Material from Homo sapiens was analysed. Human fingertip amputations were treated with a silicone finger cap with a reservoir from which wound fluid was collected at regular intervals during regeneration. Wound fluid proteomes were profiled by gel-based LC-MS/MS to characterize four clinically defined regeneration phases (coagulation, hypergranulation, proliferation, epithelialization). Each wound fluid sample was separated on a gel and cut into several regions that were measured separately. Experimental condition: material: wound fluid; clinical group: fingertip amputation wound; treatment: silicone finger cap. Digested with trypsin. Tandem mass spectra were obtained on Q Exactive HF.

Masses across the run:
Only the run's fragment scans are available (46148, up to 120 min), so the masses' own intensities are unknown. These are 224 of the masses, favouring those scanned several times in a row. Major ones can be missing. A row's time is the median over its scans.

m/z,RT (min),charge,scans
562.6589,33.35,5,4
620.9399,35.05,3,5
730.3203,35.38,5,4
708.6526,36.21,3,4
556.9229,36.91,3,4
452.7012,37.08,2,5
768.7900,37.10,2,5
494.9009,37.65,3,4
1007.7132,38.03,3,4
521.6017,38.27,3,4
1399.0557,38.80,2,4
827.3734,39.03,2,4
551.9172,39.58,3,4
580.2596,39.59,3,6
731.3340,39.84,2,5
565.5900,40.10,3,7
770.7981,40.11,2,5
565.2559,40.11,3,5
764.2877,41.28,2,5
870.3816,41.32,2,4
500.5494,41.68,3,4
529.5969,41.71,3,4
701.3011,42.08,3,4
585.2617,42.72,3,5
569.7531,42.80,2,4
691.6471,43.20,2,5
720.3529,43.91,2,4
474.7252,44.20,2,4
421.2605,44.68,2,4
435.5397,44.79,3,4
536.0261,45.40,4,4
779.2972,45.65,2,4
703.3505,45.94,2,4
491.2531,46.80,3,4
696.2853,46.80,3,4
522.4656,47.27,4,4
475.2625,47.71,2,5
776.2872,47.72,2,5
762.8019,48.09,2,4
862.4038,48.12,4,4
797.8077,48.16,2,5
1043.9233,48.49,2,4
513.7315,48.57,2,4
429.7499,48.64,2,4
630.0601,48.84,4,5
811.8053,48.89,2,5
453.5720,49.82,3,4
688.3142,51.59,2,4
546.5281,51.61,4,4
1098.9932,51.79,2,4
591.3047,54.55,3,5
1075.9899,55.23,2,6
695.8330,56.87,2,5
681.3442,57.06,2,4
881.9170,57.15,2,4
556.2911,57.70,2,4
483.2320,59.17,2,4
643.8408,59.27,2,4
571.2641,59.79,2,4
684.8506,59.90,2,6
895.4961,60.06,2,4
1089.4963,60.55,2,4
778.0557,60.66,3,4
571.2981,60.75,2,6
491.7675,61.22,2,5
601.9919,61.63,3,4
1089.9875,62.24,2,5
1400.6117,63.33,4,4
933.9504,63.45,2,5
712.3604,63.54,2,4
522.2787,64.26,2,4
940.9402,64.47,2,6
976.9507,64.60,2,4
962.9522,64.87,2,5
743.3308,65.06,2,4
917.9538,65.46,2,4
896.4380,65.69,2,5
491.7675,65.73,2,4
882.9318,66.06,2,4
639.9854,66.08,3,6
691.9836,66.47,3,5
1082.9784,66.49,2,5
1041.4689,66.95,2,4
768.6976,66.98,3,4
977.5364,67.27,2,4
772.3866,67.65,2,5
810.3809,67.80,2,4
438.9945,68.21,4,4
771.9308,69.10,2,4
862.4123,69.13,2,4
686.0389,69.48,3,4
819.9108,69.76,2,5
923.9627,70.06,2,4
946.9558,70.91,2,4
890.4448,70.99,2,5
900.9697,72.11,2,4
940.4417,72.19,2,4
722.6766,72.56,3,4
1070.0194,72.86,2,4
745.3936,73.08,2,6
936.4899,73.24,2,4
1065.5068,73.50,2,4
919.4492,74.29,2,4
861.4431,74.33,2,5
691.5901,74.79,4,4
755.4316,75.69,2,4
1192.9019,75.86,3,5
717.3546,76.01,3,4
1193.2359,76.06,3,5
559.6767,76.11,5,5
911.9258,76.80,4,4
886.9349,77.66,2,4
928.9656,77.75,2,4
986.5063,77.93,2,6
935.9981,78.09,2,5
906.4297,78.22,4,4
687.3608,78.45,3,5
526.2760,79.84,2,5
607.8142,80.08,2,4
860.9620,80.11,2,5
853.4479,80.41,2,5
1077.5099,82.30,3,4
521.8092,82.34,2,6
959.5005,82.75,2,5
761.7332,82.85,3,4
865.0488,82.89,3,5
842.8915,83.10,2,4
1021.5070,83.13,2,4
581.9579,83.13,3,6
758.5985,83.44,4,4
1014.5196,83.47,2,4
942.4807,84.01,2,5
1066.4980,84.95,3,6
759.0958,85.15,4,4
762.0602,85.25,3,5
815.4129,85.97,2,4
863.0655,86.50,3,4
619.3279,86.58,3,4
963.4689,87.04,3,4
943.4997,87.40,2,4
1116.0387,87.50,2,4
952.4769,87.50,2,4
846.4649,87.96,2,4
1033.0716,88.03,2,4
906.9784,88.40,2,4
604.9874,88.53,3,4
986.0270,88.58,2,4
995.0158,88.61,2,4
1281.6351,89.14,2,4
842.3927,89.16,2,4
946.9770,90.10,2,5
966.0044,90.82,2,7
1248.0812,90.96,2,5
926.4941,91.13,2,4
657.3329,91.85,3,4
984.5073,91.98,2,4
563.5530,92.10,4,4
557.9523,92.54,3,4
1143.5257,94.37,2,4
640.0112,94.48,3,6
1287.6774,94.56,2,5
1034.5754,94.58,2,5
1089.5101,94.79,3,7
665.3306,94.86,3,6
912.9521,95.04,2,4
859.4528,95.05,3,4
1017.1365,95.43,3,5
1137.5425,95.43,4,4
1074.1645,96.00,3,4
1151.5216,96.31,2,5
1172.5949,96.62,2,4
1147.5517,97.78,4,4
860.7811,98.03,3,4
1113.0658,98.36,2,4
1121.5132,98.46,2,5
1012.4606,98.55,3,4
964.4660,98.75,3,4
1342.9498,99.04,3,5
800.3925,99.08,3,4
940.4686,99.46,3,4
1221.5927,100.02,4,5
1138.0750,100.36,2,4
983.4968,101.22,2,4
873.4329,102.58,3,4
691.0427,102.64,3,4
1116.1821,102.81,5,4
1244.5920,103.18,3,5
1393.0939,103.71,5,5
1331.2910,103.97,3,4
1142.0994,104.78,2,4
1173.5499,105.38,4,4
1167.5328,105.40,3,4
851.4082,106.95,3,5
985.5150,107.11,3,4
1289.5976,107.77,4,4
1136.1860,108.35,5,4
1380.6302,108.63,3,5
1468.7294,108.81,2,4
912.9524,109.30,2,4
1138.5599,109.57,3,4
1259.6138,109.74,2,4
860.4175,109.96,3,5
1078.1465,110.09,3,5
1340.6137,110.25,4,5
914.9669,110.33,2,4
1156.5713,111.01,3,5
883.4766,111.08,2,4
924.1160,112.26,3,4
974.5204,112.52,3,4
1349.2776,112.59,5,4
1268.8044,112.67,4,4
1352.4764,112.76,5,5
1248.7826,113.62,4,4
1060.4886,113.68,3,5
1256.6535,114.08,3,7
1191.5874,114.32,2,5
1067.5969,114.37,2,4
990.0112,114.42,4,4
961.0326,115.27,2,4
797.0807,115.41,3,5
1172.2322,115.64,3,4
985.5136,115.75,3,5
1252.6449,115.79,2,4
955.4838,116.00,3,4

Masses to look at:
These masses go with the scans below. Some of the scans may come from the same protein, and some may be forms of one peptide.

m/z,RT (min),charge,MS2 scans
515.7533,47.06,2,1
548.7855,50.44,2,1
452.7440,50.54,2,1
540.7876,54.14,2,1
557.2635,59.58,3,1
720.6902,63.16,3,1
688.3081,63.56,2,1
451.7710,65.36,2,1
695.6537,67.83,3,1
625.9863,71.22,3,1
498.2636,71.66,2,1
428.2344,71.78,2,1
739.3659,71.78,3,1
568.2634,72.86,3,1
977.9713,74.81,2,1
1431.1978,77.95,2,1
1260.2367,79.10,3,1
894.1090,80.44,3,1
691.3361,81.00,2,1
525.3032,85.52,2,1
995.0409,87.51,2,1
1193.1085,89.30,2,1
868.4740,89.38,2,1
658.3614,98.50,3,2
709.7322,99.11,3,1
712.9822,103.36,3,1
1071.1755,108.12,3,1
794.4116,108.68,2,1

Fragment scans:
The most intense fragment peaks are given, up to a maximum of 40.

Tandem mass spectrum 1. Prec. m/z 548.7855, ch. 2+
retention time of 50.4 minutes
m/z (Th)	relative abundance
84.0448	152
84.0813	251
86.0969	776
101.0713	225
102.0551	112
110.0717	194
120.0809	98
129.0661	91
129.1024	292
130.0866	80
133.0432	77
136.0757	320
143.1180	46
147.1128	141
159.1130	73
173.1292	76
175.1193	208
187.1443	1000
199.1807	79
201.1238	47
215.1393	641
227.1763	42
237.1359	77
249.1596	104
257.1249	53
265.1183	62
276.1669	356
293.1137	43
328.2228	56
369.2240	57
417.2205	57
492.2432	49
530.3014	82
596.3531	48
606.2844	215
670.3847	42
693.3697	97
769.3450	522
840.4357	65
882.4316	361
Plausible peptides:
  TLIYS[Formyl]TNTR (confidence 0.55)
  TLIYST[Formyl]NTR (confidence 0.30)
  TLIYSTNT[Formyl]R (confidence 0.05)
These differ only in where the modification sits.
Ions assigned under the best match: 86.0969 [Imm-L/I], 136.0757 [Imm-Y], 175.1193 [y1], 187.1443 [a2], 199.1807 [int LI-CO], 215.1393 [b2], 227.1763 [int LI], 276.1669 [y2], 328.2228 [b3], 606.2844 [y5], 769.3450 [y6], 882.4316 [y7]

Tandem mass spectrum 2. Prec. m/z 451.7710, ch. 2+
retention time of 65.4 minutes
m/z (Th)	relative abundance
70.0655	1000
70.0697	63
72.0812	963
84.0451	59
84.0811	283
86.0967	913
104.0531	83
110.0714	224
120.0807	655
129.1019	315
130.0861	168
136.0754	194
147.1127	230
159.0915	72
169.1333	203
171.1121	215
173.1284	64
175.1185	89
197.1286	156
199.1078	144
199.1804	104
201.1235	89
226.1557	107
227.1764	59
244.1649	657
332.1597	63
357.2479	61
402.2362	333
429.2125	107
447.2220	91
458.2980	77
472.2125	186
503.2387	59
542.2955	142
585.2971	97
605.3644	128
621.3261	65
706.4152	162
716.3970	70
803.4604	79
Plausible peptides:
  VPTFTIPK (confidence 0.99)
Ions assigned: 70.0655 [Imm-P], 72.0812 [Imm-V], 84.0811 [Imm-K-NH3], 86.0967 [Imm-L/I], 120.0807 [Imm-F], 129.1019 [y1-H2O], 130.0861 [y1-NH3], 147.1127 [y1], 169.1333 [a2], 171.1121 [int PT-CO], 197.1286 [b2], 199.1078 [int PT], 226.1557 [y2-H2O], 244.1649 [y2], 357.2479 [y3], 402.2362 [y7 2+], 447.2220 [int PTFT], 458.2980 [y4], 605.3644 [y5], 706.4152 [y6], 803.4604 [y7]

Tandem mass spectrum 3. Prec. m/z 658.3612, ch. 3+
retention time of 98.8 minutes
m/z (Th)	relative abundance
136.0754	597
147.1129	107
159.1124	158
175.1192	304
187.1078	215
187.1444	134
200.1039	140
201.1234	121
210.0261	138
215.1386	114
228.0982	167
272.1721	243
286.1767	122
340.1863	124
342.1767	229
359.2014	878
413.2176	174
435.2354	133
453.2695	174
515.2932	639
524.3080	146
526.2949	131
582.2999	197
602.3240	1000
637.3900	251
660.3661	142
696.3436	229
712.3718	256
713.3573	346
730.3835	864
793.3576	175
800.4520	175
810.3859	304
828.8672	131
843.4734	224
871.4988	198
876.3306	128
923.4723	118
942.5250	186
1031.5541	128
Plausible peptides:
  APELLIYAASTLQSGVPSR (confidence 0.99)
Ions assigned: 136.0754 [Imm-Y], 175.1192 [y1], 187.1444 [int TL-CO], 215.1386 [int TL], 340.1863 [int PEL], 342.1767 [y3-NH3], 359.2014 [y3], 453.2695 [int PELL], 515.2932 [y5], 524.3080 [b5], 602.3240 [y6], 637.3900 [b6], 712.3718 [y7-H2O], 713.3573 [y7-NH3], 730.3835 [y7], 800.4520 [b7], 843.4734 [y8], 871.4988 [b8], 942.5250 [b9], 1031.5541 [y10]

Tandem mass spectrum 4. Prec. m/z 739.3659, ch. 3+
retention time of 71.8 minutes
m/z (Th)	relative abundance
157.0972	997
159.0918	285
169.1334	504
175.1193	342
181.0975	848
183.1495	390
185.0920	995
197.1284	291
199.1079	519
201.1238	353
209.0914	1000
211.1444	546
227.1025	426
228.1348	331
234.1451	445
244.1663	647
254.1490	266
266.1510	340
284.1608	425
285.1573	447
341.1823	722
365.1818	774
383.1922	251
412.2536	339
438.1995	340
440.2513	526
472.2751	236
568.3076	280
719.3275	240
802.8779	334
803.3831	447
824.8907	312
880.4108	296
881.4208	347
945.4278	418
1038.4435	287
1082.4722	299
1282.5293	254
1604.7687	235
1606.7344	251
Plausible peptides:
  SPVGVQPILNEHTFC[Carbamidomethyl]VGM[Oxidation]SK (confidence 0.90)
Ions assigned: 157.0972 [a2], 185.0920 [b2], 234.1451 [y2], 254.1490 [int PVG], 266.1510 [b3-H2O], 284.1608 [b3], 285.1573 [int GVQ], 341.1823 [b4], 412.2536 [a5], 438.1995 [y4], 440.2513 [b5], 568.3076 [b6], 824.8907 [y14 2+], 880.4108 [y15-NH3 2+], 881.4208 [y8-CH4SO], 945.4278 [y8], 1082.4722 [y9]

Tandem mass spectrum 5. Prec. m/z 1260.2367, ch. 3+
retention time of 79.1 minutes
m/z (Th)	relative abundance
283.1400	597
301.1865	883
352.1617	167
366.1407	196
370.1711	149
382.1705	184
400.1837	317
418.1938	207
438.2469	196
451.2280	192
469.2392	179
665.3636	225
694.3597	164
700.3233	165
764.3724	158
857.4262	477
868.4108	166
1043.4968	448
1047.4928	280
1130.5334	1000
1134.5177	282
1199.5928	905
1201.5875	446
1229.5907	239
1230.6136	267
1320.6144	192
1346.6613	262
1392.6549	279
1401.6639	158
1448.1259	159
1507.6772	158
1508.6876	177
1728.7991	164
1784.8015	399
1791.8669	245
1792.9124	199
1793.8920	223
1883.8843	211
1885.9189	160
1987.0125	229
Plausible peptides:
  SVSGSPGQSVTISC[Carbamidomethyl]TGTSSDVGGYN[Deamidated]YVSWYQQHPGK (confidence 0.90)
Ions assigned: 283.1400 [int PGQ], 301.1865 [y3], 370.1711 [int SPGQ], 400.1837 [b5-H2O], 418.1938 [b5], 438.2469 [y4], 469.2392 [int PGQSV], 694.3597 [y6], 700.3233 [b8], 857.4262 [y7], 868.4108 [b10-H2O], 1043.4968 [y8], 1130.5334 [y9], 1229.5907 [y10], 1392.6549 [y11], 1507.6772 [y12], 1508.6876 [y12 13C], 1784.8015 [y15], 1883.8843 [y16]

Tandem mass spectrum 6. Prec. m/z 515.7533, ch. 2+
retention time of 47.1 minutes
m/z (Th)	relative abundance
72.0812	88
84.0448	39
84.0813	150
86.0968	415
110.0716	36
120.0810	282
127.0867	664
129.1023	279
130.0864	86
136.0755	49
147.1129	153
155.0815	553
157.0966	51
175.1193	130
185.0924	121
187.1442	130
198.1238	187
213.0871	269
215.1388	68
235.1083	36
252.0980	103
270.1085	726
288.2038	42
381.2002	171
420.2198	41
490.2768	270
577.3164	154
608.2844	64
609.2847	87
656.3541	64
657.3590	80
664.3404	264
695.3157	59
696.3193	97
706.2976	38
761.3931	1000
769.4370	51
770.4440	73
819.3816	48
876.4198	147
Plausible peptides:
  GPDPSSPAFR (confidence 0.99)
Ions assigned: 120.0810 [Imm-F], 127.0867 [a2], 155.0815 [b2], 157.0966 [int PS-CO], 175.1193 [y1], 185.0924 [int PS], 213.0871 [int PD], 252.0980 [b3-H2O], 270.1085 [b3], 381.2002 [y7 2+], 490.2768 [y4], 664.3404 [y6], 761.3931 [y7], 876.4198 [y8]

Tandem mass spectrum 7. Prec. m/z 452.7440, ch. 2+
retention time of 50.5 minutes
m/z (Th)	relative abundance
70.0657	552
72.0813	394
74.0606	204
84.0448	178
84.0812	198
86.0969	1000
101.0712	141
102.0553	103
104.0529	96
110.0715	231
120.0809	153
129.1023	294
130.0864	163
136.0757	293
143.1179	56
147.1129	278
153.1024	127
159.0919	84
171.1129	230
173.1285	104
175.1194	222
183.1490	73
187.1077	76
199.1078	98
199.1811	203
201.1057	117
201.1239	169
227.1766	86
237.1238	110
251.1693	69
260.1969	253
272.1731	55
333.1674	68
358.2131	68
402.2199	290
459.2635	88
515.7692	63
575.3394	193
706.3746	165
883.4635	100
Plausible peptides:
  TPMSVEIK (confidence 0.99)
Ions assigned: 70.0657 [Imm-P], 72.0813 [Imm-V], 74.0606 [a1], 84.0448 [Imm-E-H2O], 84.0812 [Imm-K-NH3], 86.0969 [Imm-L/I], 102.0553 [Imm-E], 104.0529 [Imm-M], 129.1023 [y1-H2O], 130.0864 [y1-NH3], 147.1129 [y1], 171.1129 [a2], 187.1077 [int SV], 199.1078 [b2], 260.1969 [y2], 402.2199 [y7 2+], 575.3394 [y5], 706.3746 [y6]

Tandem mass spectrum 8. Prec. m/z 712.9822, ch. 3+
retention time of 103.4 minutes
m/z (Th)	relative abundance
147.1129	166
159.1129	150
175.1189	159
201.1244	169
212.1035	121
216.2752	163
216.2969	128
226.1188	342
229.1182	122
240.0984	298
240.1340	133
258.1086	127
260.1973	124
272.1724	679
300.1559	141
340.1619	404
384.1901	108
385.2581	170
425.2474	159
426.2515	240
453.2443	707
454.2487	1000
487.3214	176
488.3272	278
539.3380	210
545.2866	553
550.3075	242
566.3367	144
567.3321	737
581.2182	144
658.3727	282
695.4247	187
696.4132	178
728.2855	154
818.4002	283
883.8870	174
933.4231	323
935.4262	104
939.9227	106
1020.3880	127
Plausible peptides:
  EQLGEFYEALDC[Carbamidomethyl]LC[Carbamidomethyl]IPR, carrying an aluminium ion in place of three protons (+23.958 Da) at an undetermined site (confidence 0.90)
Ions assigned: 175.1189 [y1], 240.0984 [b2-H2O], 258.1086 [b2], 272.1724 [y2], 300.1559 [int ALD], 385.2581 [y3], 545.2866 [y4], 581.2182 [b5], 658.3727 [y5], 728.2855 [b6], 818.4002 [y6], 883.8870 [y14 2+], 933.4231 [y7], 1020.3880 [b8]

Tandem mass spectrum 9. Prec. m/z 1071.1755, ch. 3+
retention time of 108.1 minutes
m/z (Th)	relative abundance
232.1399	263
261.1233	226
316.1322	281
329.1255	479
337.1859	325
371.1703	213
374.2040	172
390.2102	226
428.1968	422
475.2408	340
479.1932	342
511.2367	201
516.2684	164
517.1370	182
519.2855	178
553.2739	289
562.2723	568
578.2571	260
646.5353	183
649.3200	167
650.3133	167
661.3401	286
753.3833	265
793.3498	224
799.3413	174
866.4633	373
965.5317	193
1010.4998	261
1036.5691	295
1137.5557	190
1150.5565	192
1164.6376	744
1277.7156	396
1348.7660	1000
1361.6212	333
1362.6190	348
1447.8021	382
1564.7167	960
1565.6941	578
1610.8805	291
Plausible peptides: unassigned

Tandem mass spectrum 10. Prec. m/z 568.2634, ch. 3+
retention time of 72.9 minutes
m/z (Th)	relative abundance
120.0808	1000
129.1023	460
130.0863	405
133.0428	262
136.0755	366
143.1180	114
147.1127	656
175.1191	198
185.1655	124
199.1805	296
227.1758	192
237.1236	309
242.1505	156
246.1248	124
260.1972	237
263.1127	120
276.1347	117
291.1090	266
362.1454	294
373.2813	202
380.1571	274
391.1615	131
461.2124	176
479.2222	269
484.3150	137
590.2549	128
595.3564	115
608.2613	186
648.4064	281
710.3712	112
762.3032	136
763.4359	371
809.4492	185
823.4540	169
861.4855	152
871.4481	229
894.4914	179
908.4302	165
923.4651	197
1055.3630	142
Plausible peptides:
  [Acetyl]-EHAVEGDC[Carbamidomethyl]DFQLLK (confidence 0.75)
  none of these (confidence 0.25)
Ions assigned: 120.0808 [Imm-F], 129.1023 [y1-H2O], 130.0863 [y1-NH3], 133.0428 [Imm-C(cam)], 147.1127 [y1], 199.1805 [int LL-CO], 227.1758 [int LL], 242.1505 [int QL], 260.1972 [y2], 276.1347 [int FQ], 291.1090 [b2-H2O], 362.1454 [b3-H2O], 373.2813 [y3], 380.1571 [b3], 391.1615 [int DFQ], 461.2124 [b4-H2O], 479.2222 [b4], 484.3150 [y4-NH3], 590.2549 [b5-H2O], 608.2613 [b5], 648.4064 [y5], 762.3032 [b7-H2O], 763.4359 [y6], 923.4651 [y7], 1055.3630 [b9]

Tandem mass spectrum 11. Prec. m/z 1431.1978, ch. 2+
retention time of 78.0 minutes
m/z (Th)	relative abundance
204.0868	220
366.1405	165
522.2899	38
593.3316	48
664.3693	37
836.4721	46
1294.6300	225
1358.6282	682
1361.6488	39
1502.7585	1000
Plausible peptides:
  VNC[Carbamidomethyl]TTQPC[Carbamidomethyl]PTAKAPTC[Carbamidomethyl]GLC[Carbamidomethyl]EVARLR via the M+1 peak (confidence 0.30)
  none of these (confidence 0.70)
Ions assigned: 1358.6282 [b12], 1502.7585 [y13]

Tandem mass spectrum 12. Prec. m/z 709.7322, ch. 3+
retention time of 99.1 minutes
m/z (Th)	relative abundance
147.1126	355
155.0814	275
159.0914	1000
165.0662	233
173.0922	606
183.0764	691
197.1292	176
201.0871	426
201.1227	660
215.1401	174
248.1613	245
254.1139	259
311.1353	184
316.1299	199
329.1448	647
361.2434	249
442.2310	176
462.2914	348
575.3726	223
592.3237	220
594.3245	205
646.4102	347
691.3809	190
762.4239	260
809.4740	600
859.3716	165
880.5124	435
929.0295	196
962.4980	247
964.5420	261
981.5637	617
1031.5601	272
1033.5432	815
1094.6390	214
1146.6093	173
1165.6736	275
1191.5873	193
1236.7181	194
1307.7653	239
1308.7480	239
Plausible peptides:
  [Acetyl]-ASAGLLGAHAAAITAYALTLTK (confidence 0.90)
Ions assigned: 147.1126 [y1], 173.0922 [a2], 183.0764 [b2-H2O], 197.1292 [int IT-H2O], 201.0871 [b2], 215.1401 [int IT], 248.1613 [y2], 254.1139 [b3-H2O], 311.1353 [b4-H2O], 329.1448 [b4], 361.2434 [y3], 442.2310 [b5], 462.2914 [y4], 575.3726 [y5], 594.3245 [b7-H2O], 646.4102 [y6], 809.4740 [y7], 880.5124 [y8], 962.4980 [b11], 964.5420 [y9-NH3], 981.5637 [y9], 1033.5432 [b12], 1094.6390 [y10], 1146.6093 [b13], 1165.6736 [y11], 1236.7181 [y12], 1307.7653 [y13]

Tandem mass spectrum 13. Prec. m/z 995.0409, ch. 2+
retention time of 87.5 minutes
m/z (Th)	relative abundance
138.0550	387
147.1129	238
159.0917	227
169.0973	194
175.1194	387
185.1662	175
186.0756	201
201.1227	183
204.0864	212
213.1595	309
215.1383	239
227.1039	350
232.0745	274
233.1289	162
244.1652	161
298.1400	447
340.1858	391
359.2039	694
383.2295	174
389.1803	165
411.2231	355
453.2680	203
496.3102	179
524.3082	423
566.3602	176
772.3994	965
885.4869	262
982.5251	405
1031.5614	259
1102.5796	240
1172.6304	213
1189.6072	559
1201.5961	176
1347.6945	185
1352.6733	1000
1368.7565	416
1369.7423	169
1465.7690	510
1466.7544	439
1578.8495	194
Plausible peptides: unassigned

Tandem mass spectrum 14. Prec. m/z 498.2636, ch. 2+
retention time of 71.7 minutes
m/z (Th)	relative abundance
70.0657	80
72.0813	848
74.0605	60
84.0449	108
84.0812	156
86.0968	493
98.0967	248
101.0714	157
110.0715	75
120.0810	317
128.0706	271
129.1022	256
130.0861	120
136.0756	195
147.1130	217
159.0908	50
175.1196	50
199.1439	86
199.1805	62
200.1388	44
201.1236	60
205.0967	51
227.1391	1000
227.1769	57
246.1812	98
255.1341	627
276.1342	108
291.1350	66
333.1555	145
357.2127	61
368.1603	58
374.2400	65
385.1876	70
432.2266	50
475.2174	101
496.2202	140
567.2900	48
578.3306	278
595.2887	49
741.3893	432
Plausible peptides:
  [Delta:H(2)C(2)]-VEYGFQVK (confidence 0.85)
  none of these (confidence 0.15)
Ions assigned: 72.0813 [Imm-V], 84.0449 [Imm-E-H2O], 84.0812 [Imm-K-NH3], 98.0967 [a1], 101.0714 [Imm-Q], 120.0810 [Imm-F], 129.1022 [y1-H2O], 130.0861 [y1-NH3], 136.0756 [Imm-Y], 147.1130 [y1], 205.0967 [int GF], 227.1391 [a2], 246.1812 [y2], 255.1341 [b2], 276.1342 [int FQ], 333.1555 [int GFQ], 357.2127 [y3-NH3], 368.1603 [int YGF], 374.2400 [y3], 432.2266 [int GFQV], 475.2174 [b4], 496.2202 [int YGFQ], 578.3306 [y5], 741.3893 [y6]

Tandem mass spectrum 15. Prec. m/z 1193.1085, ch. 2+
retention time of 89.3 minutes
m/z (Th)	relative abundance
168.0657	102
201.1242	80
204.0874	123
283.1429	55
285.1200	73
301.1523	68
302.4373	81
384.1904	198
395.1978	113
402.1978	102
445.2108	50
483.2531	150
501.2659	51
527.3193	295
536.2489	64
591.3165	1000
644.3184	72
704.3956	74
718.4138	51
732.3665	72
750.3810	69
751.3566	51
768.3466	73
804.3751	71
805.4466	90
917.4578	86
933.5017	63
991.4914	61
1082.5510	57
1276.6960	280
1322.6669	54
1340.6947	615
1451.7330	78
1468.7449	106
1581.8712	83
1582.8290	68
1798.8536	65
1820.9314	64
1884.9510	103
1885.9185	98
Plausible peptides:
  VTNSVSSELQPYFQTLPVM[Oxidation]TK (confidence 0.99)
Ions assigned: 201.1242 [b2], 301.1523 [int NSV], 384.1904 [b4-H2O], 395.1978 [y3], 402.1978 [b4], 445.2108 [int PVM[Oxidation]T], 483.2531 [b5-H2O], 501.2659 [b5], 527.3193 [y5-CH4SO], 536.2489 [int QPYF], 591.3165 [y5], 704.3956 [y6], 750.3810 [int PYFQTL], 804.3751 [b8], 805.4466 [y7], 917.4578 [b9], 933.5017 [y8], 1276.6960 [y11-CH4SO], 1322.6669 [y11-H2O], 1340.6947 [y11], 1451.7330 [y12-NH3], 1468.7449 [y12], 1820.9314 [y16-CH4SO], 1884.9510 [y16]

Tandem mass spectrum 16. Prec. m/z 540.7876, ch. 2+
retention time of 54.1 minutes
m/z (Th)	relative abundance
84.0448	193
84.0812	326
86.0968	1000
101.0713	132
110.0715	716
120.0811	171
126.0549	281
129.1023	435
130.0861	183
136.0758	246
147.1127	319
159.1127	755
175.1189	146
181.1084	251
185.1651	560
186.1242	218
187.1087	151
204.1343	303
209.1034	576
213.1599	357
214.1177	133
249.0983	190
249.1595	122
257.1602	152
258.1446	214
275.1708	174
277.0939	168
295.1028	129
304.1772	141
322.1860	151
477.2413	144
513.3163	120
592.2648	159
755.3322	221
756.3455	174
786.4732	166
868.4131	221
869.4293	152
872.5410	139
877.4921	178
Plausible peptides:
  [Acetyl]-DHAVDLIQK (confidence 0.35)
  none of these (confidence 0.65)
Ions assigned: 84.0448 [Imm-Q-NH3], 84.0812 [Imm-K-NH3], 86.0968 [Imm-L/I], 101.0713 [Imm-Q], 110.0715 [Imm-H], 129.1023 [y1-H2O], 130.0861 [y1-NH3], 147.1127 [y1], 257.1602 [y2-H2O], 258.1446 [y2-NH3], 275.1708 [y2], 277.0939 [b2-H2O], 295.1028 [b2], 786.4732 [y7]

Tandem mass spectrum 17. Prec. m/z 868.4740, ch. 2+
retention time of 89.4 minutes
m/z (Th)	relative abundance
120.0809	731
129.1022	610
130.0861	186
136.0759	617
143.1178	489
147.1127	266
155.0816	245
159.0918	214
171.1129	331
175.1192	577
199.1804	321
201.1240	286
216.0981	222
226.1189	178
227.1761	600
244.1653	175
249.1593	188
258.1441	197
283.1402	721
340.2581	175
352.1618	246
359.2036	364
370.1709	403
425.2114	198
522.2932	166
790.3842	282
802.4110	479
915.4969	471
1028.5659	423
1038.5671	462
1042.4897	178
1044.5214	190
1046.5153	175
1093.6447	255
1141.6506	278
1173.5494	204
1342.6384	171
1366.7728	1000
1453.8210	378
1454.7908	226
Plausible peptides:
  PGQSPQLLIYTLSYR (confidence 0.99)
Ions assigned: 136.0759 [Imm-Y], 155.0816 [b2], 175.1192 [y1], 199.1804 [int LL-CO], 201.1240 [int LS], 216.0981 [int QS], 226.1189 [int PQ], 227.1761 [int LL], 283.1402 [b3], 340.2581 [int LLI], 352.1618 [b4-H2O], 370.1709 [b4], 425.2114 [y3], 802.4110 [y6], 915.4969 [y7], 1028.5659 [y8], 1141.6506 [y9], 1366.7728 [y11], 1453.8210 [y12]

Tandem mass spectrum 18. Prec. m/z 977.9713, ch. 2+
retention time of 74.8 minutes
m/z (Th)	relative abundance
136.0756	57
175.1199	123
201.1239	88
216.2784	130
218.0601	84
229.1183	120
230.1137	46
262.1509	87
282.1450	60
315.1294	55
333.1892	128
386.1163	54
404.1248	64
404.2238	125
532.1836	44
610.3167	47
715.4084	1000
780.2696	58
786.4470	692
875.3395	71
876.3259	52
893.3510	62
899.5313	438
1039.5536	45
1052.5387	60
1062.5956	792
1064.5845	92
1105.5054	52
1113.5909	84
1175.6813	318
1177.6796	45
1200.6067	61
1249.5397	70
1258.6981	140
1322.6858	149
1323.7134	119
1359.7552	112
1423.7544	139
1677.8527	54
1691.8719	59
Plausible peptides:
  GC[Carbamidomethyl]GEQTM[Oxidation]IYLAPTLAASR (confidence 0.99)
Ions assigned: 136.0756 [Imm-Y], 175.1199 [y1], 218.0601 [b2], 230.1137 [int QT], 262.1509 [y2], 315.1294 [int GEQ], 333.1892 [y3], 386.1163 [b4-H2O], 404.1248 [b4], 404.2238 [y4], 532.1836 [b5], 715.4084 [y7], 780.2696 [b7], 786.4470 [y8], 875.3395 [b8-H2O], 876.3259 [b8-NH3], 893.3510 [b8], 899.5313 [y9], 1062.5956 [y10], 1105.5054 [b10-CH4SO], 1175.6813 [y11], 1423.7544 [y13]

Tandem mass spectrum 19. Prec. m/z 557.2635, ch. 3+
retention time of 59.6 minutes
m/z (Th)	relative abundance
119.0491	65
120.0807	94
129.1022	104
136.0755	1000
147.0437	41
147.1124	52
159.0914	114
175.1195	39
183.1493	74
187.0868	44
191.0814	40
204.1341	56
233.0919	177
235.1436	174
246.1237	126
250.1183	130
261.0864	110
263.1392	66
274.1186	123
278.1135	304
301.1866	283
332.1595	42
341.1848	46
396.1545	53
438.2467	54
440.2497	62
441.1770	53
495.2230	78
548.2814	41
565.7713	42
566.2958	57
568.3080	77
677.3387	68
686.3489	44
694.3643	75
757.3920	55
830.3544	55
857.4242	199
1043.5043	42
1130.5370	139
Compared with scan 5, the neutral mass is about 2108.92 Da lighter. The peaks in common include that scan's y3, y4, y6, y7, y8 and y9.
Plausible peptides:
  YNYVSWYQQHPGK (confidence 0.99)
Ions assigned: 129.1022 [y1-H2O], 136.0755 [Imm-Y], 147.1124 [y1], 159.0914 [Imm-W], 204.1341 [y2], 235.1436 [int YV-CO], 246.1237 [int SW-CO], 250.1183 [a2], 261.0864 [b2-NH3], 263.1392 [int YV], 274.1186 [int SW], 278.1135 [b2], 301.1866 [y3], 438.2467 [y4], 441.1770 [b3], 565.7713 [y9 2+], 677.3387 [y6-NH3], 694.3643 [y6], 857.4242 [y7], 1043.5043 [y8], 1130.5370 [y9]

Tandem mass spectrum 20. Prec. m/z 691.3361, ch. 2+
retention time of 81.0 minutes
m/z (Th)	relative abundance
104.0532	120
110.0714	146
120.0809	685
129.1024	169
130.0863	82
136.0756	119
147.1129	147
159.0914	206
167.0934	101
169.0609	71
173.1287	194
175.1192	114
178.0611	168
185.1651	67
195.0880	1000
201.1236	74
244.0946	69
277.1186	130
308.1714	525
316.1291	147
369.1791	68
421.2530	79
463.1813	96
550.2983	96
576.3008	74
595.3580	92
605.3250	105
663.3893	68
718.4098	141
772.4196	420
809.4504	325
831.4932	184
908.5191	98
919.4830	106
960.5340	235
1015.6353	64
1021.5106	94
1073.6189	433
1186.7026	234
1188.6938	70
Plausible peptides:
  [Acetyl]-GSFEFPVGDAVSK (confidence 0.35)
  none of these (confidence 0.65)
Ions assigned: 120.0809 [Imm-F], 129.1024 [y1-H2O], 130.0863 [y1-NH3], 147.1129 [y1], 169.0609 [b2-H2O], 244.0946 [int GDA], 316.1291 [b3-H2O], 369.1791 [int PVGD], 463.1813 [b4], 576.3008 [y6], 772.4196 [y8], 919.4830 [y9]

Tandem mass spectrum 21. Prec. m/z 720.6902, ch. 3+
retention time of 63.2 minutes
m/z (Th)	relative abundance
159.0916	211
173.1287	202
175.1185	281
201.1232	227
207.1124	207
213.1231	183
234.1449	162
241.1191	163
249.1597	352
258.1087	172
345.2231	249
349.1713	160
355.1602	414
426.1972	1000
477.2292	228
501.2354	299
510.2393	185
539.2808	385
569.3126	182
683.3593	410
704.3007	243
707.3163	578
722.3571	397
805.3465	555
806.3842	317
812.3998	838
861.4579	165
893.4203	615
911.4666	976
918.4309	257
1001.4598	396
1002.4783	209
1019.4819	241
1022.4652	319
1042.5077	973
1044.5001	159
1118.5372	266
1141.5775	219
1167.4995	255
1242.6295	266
Plausible peptides:
  M[Oxidation]RPSTDTITVMVENSHGLR (confidence 0.99)
Ions assigned: 173.1287 [int TV-CO], 175.1185 [y1], 201.1232 [int TV], 345.2231 [y3], 501.2354 [b9-H2O 2+], 510.2393 [b9 2+], 569.3126 [y5], 683.3593 [y6], 704.3007 [b6], 805.3465 [b7], 812.3998 [y7], 911.4666 [y8], 918.4309 [b8], 1001.4598 [b9-H2O], 1019.4819 [b9], 1042.5077 [y9], 1118.5372 [b10], 1141.5775 [y10], 1242.6295 [y11]

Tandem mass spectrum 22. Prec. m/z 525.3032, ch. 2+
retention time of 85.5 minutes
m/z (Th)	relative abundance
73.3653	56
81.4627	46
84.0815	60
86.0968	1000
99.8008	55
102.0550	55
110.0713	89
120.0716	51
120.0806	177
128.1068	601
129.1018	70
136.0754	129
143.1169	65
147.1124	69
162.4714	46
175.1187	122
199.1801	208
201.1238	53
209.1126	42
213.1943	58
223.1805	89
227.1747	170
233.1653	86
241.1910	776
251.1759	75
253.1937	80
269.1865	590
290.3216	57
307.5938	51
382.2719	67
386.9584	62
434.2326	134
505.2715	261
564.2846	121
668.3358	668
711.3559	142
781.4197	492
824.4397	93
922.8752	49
Plausible peptides:
  [Acetyl]-ILLTFSTGR (confidence 0.85)
  none of these (confidence 0.15)
Ions assigned: 86.0968 [Imm-L/I], 120.0806 [Imm-F], 128.1068 [a1], 175.1187 [y1], 199.1801 [int LL-CO], 227.1747 [int LL], 241.1910 [a2], 251.1759 [b2-H2O], 269.1865 [b2], 382.2719 [b3], 668.3358 [y6], 781.4197 [y7]

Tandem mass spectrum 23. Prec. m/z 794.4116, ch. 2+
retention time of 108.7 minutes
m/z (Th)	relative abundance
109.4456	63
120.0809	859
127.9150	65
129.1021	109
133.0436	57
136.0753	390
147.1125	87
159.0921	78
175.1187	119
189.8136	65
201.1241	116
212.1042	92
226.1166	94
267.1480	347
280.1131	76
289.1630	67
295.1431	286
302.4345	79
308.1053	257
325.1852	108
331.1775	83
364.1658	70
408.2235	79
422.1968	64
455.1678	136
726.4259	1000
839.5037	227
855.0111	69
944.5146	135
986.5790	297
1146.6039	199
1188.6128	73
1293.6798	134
Plausible peptides:
  FFFC[Carbamidomethyl]FLPNIINR (confidence 0.99)
Ions assigned: 120.0809 [Imm-F], 133.0436 [Imm-C(cam)], 175.1187 [y1], 212.1042 [int PN], 267.1480 [a2], 280.1131 [int FC[Carbamidomethyl]-CO], 289.1630 [y2], 295.1431 [b2], 308.1053 [int FC[Carbamidomethyl]], 325.1852 [int LPN], 726.4259 [y6], 839.5037 [y7], 986.5790 [y8], 1146.6039 [y9], 1293.6798 [y10]

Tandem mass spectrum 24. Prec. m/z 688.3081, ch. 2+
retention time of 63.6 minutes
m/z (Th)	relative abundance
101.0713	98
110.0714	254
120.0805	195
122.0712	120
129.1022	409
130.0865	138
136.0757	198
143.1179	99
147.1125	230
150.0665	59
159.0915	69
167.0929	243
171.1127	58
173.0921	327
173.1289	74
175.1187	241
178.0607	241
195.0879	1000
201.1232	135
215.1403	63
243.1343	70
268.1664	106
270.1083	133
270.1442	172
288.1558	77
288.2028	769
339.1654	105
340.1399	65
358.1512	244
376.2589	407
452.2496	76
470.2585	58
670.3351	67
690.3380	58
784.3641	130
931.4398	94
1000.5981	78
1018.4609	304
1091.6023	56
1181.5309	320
Plausible peptides:
  GHYSFYSMDIR (confidence 0.99)
Ions assigned: 110.0714 [Imm-H], 120.0805 [Imm-F], 136.0757 [Imm-Y], 167.0929 [a2], 175.1187 [y1], 195.0879 [b2], 288.2028 [y2], 340.1399 [b3-H2O], 358.1512 [b3], 784.3641 [y6], 931.4398 [y7], 1018.4609 [y8], 1181.5309 [y9]

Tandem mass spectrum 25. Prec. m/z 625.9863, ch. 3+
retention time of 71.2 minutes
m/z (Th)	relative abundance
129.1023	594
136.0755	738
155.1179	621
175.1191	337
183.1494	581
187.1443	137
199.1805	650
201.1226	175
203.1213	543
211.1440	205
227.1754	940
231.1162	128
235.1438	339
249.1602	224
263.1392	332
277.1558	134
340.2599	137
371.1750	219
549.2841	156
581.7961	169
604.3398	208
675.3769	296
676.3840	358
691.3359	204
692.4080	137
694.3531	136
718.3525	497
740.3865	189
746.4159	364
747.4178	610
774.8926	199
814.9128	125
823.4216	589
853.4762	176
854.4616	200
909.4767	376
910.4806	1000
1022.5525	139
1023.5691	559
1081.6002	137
Plausible peptides: unidentified

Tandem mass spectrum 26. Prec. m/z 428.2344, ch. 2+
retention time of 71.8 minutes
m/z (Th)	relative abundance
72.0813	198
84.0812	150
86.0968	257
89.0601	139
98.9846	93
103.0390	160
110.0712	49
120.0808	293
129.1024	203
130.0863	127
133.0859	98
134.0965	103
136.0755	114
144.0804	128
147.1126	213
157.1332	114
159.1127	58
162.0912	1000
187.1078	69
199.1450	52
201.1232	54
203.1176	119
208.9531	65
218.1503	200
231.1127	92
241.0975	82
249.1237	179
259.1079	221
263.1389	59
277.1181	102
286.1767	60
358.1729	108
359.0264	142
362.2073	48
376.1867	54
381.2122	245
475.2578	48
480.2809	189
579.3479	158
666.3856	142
Plausible peptides:
  [Acetyl]-FSVVYAK (confidence 0.85)
  none of these (confidence 0.15)
Ions assigned: 72.0813 [Imm-V], 84.0812 [Imm-K-NH3], 120.0808 [Imm-F], 129.1024 [y1-H2O], 130.0863 [y1-NH3], 136.0755 [Imm-Y], 147.1126 [y1], 159.1127 [int SV-CO], 162.0912 [a1], 187.1078 [int SV], 199.1450 [int VV], 201.1232 [y2-NH3], 218.1503 [y2], 249.1237 [a2], 259.1079 [b2-H2O], 263.1389 [int VY], 277.1181 [b2], 286.1767 [int SVV], 358.1729 [b3-H2O], 362.2073 [int VVY], 376.1867 [b3], 381.2122 [y3], 475.2578 [b4], 480.2809 [y4], 579.3479 [y5], 666.3856 [y6]

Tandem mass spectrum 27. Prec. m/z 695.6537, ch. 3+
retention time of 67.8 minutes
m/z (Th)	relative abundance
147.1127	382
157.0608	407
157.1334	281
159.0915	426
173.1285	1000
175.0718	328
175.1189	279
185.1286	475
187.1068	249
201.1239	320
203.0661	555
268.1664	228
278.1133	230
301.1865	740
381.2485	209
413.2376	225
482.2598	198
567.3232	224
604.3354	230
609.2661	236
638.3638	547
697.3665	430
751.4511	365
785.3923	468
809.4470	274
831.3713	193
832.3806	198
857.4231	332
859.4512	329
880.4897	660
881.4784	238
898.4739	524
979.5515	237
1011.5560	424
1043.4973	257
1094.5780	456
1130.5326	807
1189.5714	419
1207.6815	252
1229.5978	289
Relative to scan 19, this peptide measures about 415.17 Da heavier. Recurring here: that scan's y1, y3, y7, y8 and y9.
Plausible peptides:
  SDVGGYNYVSWYQQHPGK (confidence 0.90)
Ions assigned: 147.1127 [y1], 159.0915 [Imm-W], 175.0718 [a2], 187.1068 [y2-NH3], 203.0661 [b2], 278.1133 [int GGY], 301.1865 [y3], 857.4231 [y7], 1043.4973 [y8], 1130.5326 [y9], 1229.5978 [y10]

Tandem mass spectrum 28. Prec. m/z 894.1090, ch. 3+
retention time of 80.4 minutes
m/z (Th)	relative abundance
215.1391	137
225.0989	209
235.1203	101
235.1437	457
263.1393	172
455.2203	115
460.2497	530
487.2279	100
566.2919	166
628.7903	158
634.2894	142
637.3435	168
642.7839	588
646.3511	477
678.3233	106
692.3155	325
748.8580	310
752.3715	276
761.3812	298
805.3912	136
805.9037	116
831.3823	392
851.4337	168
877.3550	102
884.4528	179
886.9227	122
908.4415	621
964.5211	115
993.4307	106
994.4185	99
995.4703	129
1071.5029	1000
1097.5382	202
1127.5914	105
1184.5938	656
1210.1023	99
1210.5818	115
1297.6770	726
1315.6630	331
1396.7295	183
Plausible peptides:
  YVSHFETEGPHVLLYFDSVPTSR (confidence 0.99)
Ions assigned: 225.0989 [int SH], 235.1203 [int PH], 235.1437 [a2], 263.1393 [b2], 460.2497 [y4], 487.2279 [b4], 634.2894 [b5], 642.7839 [b11 2+], 646.3511 [y6], 692.3155 [b12 2+], 748.8580 [b13 2+], 761.3812 [y7], 805.3912 [b14 2+], 886.9227 [b15 2+], 908.4415 [y8], 993.4307 [b8], 1071.5029 [y9], 1097.5382 [y19 2+], 1184.5938 [y10], 1297.6770 [y11], 1396.7295 [y12]

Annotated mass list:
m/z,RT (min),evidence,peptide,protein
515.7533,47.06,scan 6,GPDPSSPAFR,THBS1
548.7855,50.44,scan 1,TLIYS[Formyl]TNTR (site uncertain),IGLV8-61
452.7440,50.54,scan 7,TPMSVEIK,GDPD3
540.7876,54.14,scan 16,[Acetyl]-DHAVDLIQK (only a guess),"C4B (or a close relative), if the peptide is right"
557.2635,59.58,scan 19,YNYVSWYQQHPGK,IGLV2-11 (or a close relative)
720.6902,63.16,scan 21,M[Oxidation]RPSTDTITVMVENSHGLR,C4B (or a close relative)
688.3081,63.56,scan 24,GHYSFYSMDIR,BPI
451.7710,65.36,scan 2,VPTFTIPK,APOB
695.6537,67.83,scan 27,SDVGGYNYVSWYQQHPGK,IGLV2-11 (or a close relative)
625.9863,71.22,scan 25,not assigned,-
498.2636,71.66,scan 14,[Delta:H(2)C(2)]-VEYGFQVK,C4B (or a close relative)
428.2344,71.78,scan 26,[Acetyl]-FSVVYAK,AHSG
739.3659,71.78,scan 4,SPVGVQPILNEHTFC[Carbamidomethyl]VGM[Oxidation]SK,HPR
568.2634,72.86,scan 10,[Acetyl]-EHAVEGDC[Carbamidomethyl]DFQLLK (uncertain),"AHSG, if the peptide is right"
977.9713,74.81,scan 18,GC[Carbamidomethyl]GEQTM[Oxidation]IYLAPTLAASR,C4B (or a close relative)
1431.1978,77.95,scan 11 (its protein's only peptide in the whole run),VNC[Carbamidomethyl]TTQPC[Carbamidomethyl]PTAKAPTC[Carbamidomethyl]GLC[Carbamidomethyl]EVARLR via the M+1 peak (only a guess),"VWF, if the peptide is right (rests on one peptide)"
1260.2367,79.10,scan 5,SVSGSPGQSVTISC[Carbamidomethyl]TGTSSDVGGYN[Deamidated]YVSWYQQHPGK,IGLV2-11
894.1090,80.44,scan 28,YVSHFETEGPHVLLYFDSVPTSR,C4B (or a close relative)
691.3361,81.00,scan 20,[Acetyl]-GSFEFPVGDAVSK (only a guess),"C4B (or a close relative), if the peptide is right"
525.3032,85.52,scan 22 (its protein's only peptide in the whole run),[Acetyl]-ILLTFSTGR,MMP16 (rests on one peptide)
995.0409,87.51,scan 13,not assigned,-
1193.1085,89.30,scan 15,VTNSVSSELQPYFQTLPVM[Oxidation]TK,BPI
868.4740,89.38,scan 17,PGQSPQLLIYTLSYR,IGKV2-40
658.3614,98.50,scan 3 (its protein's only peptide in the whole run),APELLIYAASTLQSGVPSR,IGKV1D-8 (rests on one peptide)
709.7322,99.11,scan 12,[Acetyl]-ASAGLLGAHAAAITAYALTLTK,C4B (or a close relative)
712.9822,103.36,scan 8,"EQLGEFYEALDC[Carbamidomethyl]LC[Carbamidomethyl]IPR plus an aluminium ion in place of three protons (+23.958 Da), site not determined",ORM2
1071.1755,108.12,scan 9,not assigned,-
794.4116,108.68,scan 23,FFFC[Carbamidomethyl]FLPNIINR,GDPD3

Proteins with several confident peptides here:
- Scans 5, 19 and 27: 3 peptides of Immunoglobulin lambda variable 2-11 (IGLV2-11, P01706). These scans cover residues 28-63 of its 119 residues. 2 of the peptides could also come from a close relative.
- Scans 7 and 23: 2 peptides of Lysophospholipase D GDPD3 (GDPD3, Q7L5L3). These scans cover residues 145-152 and 225-236 of its 318 residues.
- Scans 12, 14, 18, 21 and 28: 5 peptides of Complement C4-B (C4B, P0C0L5). These scans cover residues 167-185, 1009-1026, 1183-1204, 1511-1533 and 1623-1630 of its 1744 residues. Each could also come from a close relative. Scans 16 and 20 may belong here too.
- Scans 15 and 24: 2 peptides of Bactericidal permeability-increasing protein (BPI, P17213). These scans cover residues 80-90 and 209-229 of its 487 residues.